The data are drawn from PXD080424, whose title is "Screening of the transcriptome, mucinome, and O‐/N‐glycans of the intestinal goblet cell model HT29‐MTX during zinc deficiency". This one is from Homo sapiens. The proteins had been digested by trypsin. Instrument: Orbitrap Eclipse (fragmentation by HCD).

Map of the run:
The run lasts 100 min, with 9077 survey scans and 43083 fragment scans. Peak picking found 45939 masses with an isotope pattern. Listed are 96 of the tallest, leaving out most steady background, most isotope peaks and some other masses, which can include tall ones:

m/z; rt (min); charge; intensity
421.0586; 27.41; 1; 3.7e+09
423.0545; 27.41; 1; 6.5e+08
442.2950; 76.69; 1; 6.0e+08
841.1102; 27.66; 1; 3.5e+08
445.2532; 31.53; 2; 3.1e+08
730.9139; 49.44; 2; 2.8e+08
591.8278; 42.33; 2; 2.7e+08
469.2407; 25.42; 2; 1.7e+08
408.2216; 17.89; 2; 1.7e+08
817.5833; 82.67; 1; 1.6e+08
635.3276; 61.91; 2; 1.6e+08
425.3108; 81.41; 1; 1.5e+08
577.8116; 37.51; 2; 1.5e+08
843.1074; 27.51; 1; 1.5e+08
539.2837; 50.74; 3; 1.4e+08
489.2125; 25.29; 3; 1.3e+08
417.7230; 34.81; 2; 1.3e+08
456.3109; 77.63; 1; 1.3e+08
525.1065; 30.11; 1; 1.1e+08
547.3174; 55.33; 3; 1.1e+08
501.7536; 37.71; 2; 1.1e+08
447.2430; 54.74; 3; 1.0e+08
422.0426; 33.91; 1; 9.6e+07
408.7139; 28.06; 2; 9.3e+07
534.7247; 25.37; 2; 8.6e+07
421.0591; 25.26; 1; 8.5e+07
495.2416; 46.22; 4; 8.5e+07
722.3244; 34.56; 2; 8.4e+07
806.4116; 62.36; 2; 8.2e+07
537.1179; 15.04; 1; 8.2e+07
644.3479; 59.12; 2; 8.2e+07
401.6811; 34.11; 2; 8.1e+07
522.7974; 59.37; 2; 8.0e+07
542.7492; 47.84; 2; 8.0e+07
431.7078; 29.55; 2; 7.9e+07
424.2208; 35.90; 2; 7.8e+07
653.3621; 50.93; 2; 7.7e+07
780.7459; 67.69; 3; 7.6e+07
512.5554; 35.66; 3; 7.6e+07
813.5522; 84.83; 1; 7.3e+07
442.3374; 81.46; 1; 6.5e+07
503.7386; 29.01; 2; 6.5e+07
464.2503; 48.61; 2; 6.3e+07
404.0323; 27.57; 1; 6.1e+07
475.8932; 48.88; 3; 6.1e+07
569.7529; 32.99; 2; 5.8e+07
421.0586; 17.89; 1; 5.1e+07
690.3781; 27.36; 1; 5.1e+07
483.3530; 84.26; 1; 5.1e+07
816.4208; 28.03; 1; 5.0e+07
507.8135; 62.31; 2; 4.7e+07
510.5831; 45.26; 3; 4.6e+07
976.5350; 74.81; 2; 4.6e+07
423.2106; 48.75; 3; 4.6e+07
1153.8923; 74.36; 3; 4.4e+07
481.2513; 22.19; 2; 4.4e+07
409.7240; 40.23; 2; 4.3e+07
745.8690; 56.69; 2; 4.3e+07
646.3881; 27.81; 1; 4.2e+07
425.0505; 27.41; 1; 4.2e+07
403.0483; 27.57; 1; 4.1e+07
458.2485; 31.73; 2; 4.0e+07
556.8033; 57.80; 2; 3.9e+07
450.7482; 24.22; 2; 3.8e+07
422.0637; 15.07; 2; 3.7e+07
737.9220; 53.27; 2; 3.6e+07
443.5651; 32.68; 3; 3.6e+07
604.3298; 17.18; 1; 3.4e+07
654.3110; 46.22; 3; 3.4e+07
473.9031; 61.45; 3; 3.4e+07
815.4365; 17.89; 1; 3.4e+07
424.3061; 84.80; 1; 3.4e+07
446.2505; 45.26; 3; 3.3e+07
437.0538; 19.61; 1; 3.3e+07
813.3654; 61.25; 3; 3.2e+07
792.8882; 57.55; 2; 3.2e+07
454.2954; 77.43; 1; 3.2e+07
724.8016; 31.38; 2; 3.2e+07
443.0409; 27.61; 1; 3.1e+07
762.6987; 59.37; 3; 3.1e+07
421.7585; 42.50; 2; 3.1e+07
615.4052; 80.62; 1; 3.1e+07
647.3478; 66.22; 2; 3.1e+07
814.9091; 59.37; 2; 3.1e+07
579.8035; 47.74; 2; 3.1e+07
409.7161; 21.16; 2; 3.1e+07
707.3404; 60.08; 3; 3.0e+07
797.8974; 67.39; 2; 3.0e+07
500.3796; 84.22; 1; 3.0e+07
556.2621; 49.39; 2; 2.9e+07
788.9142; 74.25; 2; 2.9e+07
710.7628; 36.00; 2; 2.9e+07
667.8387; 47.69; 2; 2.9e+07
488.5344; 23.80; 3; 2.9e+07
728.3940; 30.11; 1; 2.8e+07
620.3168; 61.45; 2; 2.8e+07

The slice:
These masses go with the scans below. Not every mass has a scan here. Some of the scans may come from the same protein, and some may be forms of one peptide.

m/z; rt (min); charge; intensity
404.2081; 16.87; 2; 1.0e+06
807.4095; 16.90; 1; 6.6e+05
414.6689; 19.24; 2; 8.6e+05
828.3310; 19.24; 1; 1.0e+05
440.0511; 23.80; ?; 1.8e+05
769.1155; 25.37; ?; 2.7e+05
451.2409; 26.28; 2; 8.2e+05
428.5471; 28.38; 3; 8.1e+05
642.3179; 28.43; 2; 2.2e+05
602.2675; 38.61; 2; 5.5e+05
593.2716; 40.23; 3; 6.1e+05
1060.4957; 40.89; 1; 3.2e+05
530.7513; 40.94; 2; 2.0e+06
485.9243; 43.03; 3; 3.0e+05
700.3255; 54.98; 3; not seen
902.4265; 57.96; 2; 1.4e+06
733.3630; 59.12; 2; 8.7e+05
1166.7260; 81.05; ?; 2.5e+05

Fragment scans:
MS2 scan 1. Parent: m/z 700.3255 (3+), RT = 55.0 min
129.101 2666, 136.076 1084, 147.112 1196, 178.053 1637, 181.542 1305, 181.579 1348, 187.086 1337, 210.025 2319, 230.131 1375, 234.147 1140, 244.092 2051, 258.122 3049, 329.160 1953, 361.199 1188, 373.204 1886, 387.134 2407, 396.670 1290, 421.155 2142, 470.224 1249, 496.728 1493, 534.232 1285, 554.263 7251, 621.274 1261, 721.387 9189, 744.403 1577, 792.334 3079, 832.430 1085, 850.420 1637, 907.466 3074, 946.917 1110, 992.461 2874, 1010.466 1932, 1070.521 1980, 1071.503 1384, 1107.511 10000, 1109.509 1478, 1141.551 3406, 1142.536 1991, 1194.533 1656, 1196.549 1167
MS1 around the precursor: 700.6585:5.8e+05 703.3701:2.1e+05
Annotated peaks:
147.112: y1+
234.147: y2+
721.387: y7+
361.199: y7++
850.420: y8+
1010.466: y9+
1107.511: y10+
554.263: y10++
1194.533: y11+
244.092: b2+
792.334: b6+
396.670: b6++
992.461: b8+
496.728: b8++
129.101: y1-H2O+
832.430: y8-H2O+
1071.503: b9-H2O+
387.134: internal PC(+57.02)E
421.155: internal PYC(+57.02)
136.076: Imm-Y
Sequences that fit:
1) DQKPYC(+57.02)ISPC(+57.02)EPGFSVSK: 99%
From: Mucin-17 (MUC17, Q685J3)

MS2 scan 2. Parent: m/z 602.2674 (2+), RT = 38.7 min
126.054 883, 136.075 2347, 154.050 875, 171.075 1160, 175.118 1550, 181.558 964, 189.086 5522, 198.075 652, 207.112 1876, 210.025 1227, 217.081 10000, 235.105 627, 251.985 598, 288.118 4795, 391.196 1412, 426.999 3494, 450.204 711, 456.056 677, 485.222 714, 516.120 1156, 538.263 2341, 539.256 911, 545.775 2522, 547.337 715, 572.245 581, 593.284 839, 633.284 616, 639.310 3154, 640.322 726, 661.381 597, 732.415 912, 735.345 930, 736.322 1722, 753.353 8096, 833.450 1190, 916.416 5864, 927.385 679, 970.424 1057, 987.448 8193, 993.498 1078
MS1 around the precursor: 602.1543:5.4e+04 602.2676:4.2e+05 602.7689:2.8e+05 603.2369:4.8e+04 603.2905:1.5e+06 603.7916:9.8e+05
Annotated peaks:
175.118: y1+
391.196: y3+
538.263: y4+
639.310: y5+
753.353: y6+
916.416: y7+
987.448: y8+
217.081: b2+
288.118: b3+
735.345: y6-H2O+
736.322: y6-NH3+
450.204: y7-NH3++
970.424: y8-NH3+
485.222: y8-H2O++
189.086: a2+
136.075: Imm-Y
Sequences that fit:
1) SEAYNTFSER: 99%
From: Coagulation factor V (F5, P12259)

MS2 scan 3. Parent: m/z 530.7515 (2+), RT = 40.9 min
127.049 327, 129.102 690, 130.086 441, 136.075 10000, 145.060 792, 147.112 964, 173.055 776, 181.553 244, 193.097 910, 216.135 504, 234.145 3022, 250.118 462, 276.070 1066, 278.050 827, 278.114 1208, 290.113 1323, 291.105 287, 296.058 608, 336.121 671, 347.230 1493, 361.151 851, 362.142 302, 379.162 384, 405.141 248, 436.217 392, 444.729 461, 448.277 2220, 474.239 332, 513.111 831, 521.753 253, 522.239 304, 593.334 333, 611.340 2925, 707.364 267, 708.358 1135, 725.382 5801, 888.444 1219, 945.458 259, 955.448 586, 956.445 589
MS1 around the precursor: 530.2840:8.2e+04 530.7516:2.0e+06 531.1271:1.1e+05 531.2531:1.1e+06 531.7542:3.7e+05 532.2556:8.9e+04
Annotated peaks:
147.112: y1+
234.145: y2+
347.230: y3+
448.277: y4+
611.340: y5+
725.382: y6+
888.444: y7+
444.729: y7++
945.458: y8+
173.055: b2+
336.121: b3+
129.102: y1-H2O+
130.086: y1-NH3+
216.135: y2-H2O+
593.334: y5-H2O+
707.364: y6-H2O+
708.358: y6-NH3+
436.217: y7-NH3++
145.060: a2+
522.239: precursor-NH3++
250.118: internal YN-CO
278.114: internal YN
361.151: internal NYT-H2O
379.162: internal NYT
136.075: Imm-Y
Sequences that fit:
1) DGYNYTLSK: 99%
From: Protein S100-A11 (S100A11, P31949)

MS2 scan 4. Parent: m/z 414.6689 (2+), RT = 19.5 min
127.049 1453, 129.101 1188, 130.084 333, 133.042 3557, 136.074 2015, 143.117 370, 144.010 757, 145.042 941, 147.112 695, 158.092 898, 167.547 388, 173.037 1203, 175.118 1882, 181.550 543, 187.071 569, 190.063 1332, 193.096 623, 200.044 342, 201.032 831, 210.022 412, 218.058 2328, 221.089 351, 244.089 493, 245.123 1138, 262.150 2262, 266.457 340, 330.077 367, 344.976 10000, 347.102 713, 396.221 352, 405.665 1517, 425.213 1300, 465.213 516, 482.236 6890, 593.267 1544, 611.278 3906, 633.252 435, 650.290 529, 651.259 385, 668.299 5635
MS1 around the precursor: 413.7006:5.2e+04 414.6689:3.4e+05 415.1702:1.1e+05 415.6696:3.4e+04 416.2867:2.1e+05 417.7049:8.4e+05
Annotated peaks:
175.118: y1+
262.150: y2+
425.213: y3+
482.236: y4+
611.278: y5+
668.299: y6+
218.058: b2+
347.102: b3+
158.092: y1-NH3+
245.123: y2-NH3+
465.213: y4-NH3+
593.267: y5-H2O+
650.290: y6-H2O+
133.042: a1+
190.063: a2+
405.665: precursor-H2O++
187.071: internal GE
136.074: Imm-Y
Sequences that fit:
1) C(+57.02)GEGYSR: 99%
From: Proteoglycan 4 (PRG4, Q92954)

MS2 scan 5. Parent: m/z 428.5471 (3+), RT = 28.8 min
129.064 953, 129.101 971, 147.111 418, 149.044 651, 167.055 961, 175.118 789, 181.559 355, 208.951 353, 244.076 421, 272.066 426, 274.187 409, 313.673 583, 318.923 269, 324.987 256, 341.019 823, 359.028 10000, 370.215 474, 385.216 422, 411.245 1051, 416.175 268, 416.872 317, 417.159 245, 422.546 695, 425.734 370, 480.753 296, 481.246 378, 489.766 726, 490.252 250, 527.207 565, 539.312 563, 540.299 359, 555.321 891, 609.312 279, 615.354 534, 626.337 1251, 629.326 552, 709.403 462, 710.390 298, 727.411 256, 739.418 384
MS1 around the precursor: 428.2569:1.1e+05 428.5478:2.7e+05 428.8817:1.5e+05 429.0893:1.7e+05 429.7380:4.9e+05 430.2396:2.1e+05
Annotated peaks:
175.118: y1+
274.187: y2+
411.245: y3+
539.312: y4+
626.337: y5+
313.673: y5++
739.418: y6+
370.215: y6++
417.159: b3+
609.312: y5-NH3+
425.734: y7-NH3++
489.766: y8-NH3++
272.066: b2-NH3+
527.207: b4-H2O+
422.546: precursor-H2O+++
Sequences that fit:
1) QC(+57.02)QQLSQHVR: 99%
From: Mucin-17 (MUC17, Q685J3)

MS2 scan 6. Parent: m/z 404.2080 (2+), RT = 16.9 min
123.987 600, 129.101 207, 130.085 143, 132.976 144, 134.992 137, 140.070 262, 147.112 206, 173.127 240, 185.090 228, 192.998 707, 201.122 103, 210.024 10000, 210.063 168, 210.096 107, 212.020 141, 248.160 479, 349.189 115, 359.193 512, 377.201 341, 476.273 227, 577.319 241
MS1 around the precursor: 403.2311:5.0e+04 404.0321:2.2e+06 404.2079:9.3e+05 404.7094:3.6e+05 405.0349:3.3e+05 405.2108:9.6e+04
Annotated peaks:
147.112: y1+
248.160: y2+
377.201: y3+
476.273: y4+
577.319: y5+
129.101: y1-H2O+
130.085: y1-NH3+
359.193: y3-H2O+
Sequences that fit:
1) ETTVETK: 90%
From: Proteoglycan 4 (PRG4, Q92954)

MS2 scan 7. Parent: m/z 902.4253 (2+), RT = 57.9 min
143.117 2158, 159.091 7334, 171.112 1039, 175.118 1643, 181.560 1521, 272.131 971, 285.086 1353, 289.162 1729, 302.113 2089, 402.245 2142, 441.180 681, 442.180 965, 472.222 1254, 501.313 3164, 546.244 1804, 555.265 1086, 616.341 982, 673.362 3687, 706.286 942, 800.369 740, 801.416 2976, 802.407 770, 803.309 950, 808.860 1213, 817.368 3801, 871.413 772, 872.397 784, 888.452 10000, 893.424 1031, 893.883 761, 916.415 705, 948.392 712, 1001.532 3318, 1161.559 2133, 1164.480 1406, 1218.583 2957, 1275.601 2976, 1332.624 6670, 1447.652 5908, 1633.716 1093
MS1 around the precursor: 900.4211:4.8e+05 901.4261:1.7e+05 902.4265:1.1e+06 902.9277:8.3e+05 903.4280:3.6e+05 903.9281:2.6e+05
Annotated peaks:
175.118: y1+
289.162: y2+
402.245: y3+
501.313: y4+
616.341: y5+
673.362: y6+
801.416: y7+
888.452: y8+
1001.532: y9+
1161.559: y10+
1218.583: y11+
1275.601: y12+
1332.624: y13+
1447.652: y14+
1633.716: y15+
817.368: y15++
171.112: b2+
472.222: b4+
803.309: b8+
272.131: y2-NH3+
871.413: y8-NH3+
808.860: y15-NH3++
143.117: a2+
893.424: precursor-H2O++
302.113: internal WD
159.091: Imm-W
Sequences that fit:
1) AVWDGGGC(+57.02)ISQGDVLNR: 99%
From: Mucin-17 (MUC17, Q685J3)

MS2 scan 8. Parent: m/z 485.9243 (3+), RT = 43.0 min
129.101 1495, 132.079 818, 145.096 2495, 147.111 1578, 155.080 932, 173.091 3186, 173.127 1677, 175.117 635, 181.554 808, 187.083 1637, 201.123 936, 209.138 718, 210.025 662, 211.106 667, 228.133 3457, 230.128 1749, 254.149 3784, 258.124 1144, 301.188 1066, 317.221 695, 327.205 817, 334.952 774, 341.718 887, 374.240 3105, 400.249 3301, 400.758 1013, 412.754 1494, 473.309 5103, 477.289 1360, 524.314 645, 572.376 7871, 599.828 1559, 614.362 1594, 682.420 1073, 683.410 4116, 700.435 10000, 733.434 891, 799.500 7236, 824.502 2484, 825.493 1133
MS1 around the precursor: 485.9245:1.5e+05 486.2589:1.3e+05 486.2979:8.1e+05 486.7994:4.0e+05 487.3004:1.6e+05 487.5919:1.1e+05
Annotated peaks:
147.111: y1+
301.188: y3+
614.362: y6+
824.502: y8+
412.754: y8++
599.828: y12++
258.124: b2+
129.101: y1-H2O+
230.128: a2+
Sequences that fit:
1) AWGESTPLANKPGK: 90%
From: Coagulation factor V (F5, P12259)

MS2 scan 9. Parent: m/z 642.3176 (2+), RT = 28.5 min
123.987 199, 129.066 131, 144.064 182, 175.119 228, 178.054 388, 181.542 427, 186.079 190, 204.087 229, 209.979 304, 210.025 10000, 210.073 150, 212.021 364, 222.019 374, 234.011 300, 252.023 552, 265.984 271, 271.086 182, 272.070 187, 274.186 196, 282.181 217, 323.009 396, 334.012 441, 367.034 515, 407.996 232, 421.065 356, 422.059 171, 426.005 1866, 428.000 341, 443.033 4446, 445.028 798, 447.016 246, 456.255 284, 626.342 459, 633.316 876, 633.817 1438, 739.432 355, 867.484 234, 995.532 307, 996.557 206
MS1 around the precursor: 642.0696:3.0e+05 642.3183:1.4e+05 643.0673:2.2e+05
Same neutral mass as scan 5, in a different charge state and at about the same time. The peaks in common include that scan's y1+, y2+, y5+ and y6+.
Annotated peaks:
175.119: y1+
274.186: y2+
626.342: y5+
739.432: y6+
867.484: y7+
995.532: y8+
271.086: b2-H2O+
272.070: b2-NH3+
633.316: precursor-H2O++
Sequences that fit:
1) QC(+57.02)QQLSQHVR: 90%
From: Mucin-17 (MUC17, Q685J3)

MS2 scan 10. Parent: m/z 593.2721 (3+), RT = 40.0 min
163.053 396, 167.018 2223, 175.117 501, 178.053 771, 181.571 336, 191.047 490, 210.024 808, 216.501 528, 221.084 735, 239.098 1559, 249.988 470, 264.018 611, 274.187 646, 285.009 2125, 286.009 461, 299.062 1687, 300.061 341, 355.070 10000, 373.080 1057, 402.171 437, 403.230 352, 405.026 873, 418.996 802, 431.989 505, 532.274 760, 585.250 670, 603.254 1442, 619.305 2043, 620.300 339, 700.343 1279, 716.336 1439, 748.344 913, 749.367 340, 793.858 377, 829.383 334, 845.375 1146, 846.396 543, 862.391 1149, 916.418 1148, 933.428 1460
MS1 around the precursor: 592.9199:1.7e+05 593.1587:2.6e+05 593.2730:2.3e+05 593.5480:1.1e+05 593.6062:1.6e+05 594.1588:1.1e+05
Annotated peaks:
175.117: y1+
274.187: y2+
403.230: y3+
532.274: y4+
619.305: y5+
748.344: y6+
862.391: y7+
933.428: y8+
603.254: b5+
716.336: b6+
845.375: b7+
916.418: b8+
Sequences that fit:
1) THYSNIEANESEEVR: 99%
From: Calpain small subunit 1 (CAPNS1, P04632)

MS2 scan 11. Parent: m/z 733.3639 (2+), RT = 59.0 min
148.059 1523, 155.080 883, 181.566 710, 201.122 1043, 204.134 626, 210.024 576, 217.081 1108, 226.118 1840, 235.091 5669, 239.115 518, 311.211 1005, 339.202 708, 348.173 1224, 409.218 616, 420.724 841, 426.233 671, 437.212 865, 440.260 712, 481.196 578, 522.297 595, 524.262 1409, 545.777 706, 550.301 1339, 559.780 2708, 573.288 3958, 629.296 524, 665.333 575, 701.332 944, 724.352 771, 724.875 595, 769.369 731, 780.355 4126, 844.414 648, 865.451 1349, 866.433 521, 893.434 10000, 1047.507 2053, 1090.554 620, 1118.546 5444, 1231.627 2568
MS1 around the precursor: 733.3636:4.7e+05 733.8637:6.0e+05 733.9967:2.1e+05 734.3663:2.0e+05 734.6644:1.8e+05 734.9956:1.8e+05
Annotated peaks:
148.059: y1+
235.091: y2+
348.173: y3+
573.288: y6+
437.212: b4+
550.301: b5+
665.333: b6+
780.355: b7+
893.434: b8+
1047.507: b10+
524.262: b10++
1118.546: b11+
559.780: b11++
1231.627: b12+
217.081: y2-H2O+
409.218: a4+
1090.554: a11+
724.352: precursor-H2O++
155.080: internal PG
201.122: internal LS
226.118: internal PGA
339.202: internal LPGA
426.233: internal PGALS
Sequences that fit:
1) AVEHLDDLPGALSE: 99%
From: Hemoglobin subunit alpha (HBA, P01966, Bos taurus) (or a close relative), a common contaminant

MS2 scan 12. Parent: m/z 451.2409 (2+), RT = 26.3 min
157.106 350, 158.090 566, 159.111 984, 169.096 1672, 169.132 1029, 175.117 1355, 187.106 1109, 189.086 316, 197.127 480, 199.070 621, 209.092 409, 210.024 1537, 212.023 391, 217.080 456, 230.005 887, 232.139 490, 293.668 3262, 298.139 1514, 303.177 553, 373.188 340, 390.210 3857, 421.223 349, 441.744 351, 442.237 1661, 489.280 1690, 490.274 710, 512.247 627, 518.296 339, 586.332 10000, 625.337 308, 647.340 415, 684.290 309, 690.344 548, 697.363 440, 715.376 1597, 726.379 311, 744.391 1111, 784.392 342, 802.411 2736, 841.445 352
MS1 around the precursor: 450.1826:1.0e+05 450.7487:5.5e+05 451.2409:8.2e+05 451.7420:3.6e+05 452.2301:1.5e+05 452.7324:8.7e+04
Annotated peaks:
175.117: y1+
232.139: y2+
303.177: y3+
390.210: y4+
489.280: y5+
586.332: y6+
293.668: y6++
715.376: y7+
802.411: y8+
187.106: b2+
158.090: y1-NH3+
373.188: y4-NH3+
697.363: y7-H2O+
784.392: y8-H2O+
169.096: b2-H2O+
298.139: b3-H2O+
159.111: a2+
442.237: precursor-H2O++
169.132: internal PV-CO
189.086: internal SE-CO
197.127: internal PV
199.070: internal SE-H2O
217.080: internal SE
Sequences that fit:
1) VSEPVSAGR: 99%
From: Target of Nesh-SH3 (ABI3BP, Q7Z7G0)
Likely interfering peptide: RPEEITR, charge 2, m/z 450.75; its peaks: b4+ 512.247, y4+ 518.296, b6+ 726.379, y6+ 744.391

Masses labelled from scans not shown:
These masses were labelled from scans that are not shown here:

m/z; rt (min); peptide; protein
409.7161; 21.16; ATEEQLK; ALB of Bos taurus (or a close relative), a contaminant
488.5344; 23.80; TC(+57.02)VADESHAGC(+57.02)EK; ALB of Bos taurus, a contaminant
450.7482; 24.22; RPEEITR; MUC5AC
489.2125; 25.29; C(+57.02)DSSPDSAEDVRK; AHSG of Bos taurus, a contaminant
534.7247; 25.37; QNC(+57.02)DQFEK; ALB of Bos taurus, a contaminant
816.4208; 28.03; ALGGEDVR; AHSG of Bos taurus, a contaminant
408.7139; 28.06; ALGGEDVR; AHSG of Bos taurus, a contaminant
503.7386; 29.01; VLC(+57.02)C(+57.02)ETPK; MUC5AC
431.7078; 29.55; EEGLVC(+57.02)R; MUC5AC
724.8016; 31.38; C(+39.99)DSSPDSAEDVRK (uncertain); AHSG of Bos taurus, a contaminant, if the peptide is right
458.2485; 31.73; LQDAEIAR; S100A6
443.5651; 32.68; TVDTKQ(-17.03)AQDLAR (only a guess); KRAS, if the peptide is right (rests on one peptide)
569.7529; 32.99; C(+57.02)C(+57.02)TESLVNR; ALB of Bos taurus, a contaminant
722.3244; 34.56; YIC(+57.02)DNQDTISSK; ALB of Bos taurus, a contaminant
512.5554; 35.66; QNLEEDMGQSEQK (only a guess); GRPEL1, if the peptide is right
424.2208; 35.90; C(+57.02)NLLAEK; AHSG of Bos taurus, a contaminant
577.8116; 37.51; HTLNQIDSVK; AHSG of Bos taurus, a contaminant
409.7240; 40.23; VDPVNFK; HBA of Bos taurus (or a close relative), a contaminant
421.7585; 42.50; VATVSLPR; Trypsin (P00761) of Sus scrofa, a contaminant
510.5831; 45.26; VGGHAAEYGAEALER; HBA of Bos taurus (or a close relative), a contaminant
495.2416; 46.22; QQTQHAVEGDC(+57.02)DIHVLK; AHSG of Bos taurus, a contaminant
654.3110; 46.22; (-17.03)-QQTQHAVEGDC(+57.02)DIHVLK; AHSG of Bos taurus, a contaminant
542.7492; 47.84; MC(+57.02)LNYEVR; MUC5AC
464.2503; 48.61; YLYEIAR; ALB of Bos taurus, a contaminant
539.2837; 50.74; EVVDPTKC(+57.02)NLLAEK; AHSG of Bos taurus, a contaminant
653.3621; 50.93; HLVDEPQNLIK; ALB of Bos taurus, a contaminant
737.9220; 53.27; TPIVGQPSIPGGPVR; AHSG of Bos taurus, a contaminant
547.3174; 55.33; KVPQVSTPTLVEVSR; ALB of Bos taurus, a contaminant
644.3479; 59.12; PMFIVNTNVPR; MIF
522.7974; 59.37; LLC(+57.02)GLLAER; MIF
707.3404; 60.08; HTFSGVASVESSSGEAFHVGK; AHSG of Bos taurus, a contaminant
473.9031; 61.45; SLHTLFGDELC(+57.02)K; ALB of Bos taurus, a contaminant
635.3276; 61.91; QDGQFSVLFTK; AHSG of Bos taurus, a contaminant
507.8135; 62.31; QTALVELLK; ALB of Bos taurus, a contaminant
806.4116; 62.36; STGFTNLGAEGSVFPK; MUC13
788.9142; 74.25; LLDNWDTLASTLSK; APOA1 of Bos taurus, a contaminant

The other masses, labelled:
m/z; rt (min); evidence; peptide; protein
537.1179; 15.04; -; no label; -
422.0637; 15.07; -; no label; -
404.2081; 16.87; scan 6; ETTVETK; PRG4
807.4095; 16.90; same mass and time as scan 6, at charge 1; ETTVETK; PRG4
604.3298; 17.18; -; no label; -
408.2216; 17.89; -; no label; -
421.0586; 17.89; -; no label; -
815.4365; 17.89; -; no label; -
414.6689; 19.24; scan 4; C(+57.02)GEGYSR; PRG4
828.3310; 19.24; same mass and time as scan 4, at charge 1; C(+57.02)GEGYSR; PRG4
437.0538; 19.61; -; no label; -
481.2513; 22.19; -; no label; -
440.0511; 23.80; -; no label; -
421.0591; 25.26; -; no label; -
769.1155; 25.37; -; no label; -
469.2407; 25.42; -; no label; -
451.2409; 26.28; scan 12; VSEPVSAGR; ABI3BP
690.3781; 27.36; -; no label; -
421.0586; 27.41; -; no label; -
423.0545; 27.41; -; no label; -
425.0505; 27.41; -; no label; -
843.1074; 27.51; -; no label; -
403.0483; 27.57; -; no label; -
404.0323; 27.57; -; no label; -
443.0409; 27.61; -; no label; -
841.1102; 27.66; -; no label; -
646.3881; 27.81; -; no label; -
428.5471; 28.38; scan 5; QC(+57.02)QQLSQHVR; MUC17
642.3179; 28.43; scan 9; QC(+57.02)QQLSQHVR; MUC17
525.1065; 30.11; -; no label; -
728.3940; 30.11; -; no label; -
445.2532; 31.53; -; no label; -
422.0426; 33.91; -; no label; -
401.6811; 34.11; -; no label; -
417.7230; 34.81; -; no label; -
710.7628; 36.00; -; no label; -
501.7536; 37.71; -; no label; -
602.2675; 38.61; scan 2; SEAYNTFSER; F5
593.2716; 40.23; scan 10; THYSNIEANESEEVR; CAPNS1
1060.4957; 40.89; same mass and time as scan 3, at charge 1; DGYNYTLSK; S100A11
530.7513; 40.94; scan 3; DGYNYTLSK; S100A11
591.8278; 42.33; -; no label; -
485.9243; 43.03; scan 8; AWGESTPLANKPGK; F5
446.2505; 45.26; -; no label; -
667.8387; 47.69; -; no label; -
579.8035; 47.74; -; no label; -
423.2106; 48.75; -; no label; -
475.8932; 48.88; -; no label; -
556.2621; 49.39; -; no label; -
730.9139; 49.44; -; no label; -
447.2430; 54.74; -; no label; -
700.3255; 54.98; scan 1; DQKPYC(+57.02)ISPC(+57.02)EPGFSVSK; MUC17
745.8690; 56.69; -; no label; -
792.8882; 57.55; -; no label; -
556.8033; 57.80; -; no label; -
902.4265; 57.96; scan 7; AVWDGGGC(+57.02)ISQGDVLNR; MUC17
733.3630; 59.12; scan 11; AVEHLDDLPGALSE; HBA of Bos taurus (or a close relative), a contaminant
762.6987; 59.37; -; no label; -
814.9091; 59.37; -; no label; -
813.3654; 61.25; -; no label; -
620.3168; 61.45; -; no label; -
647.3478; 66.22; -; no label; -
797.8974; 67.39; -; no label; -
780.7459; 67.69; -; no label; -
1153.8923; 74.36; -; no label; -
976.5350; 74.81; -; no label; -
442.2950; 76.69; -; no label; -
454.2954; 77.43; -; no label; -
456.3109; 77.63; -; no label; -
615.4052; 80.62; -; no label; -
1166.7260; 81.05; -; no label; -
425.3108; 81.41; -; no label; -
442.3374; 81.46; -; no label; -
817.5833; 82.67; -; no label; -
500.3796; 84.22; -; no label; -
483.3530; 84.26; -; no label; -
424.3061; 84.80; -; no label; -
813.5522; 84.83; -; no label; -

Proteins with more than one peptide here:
- Scans 1, 5, 7 and 9: 3 peptides of Mucin-17 (MUC17, Q685J3). These scans cover residues 34-60 and 4334-4351 of its 4493 residues.
- Scans 2 and 8: 2 peptides of Coagulation factor V (F5, P12259). These scans cover residues 981-994 and 1053-1062 of its 2224 residues.
- Scans 4 and 6: 2 peptides of Proteoglycan 4 (PRG4, Q92954). These scans cover residues 34-40 and 281-287 of its 1404 residues.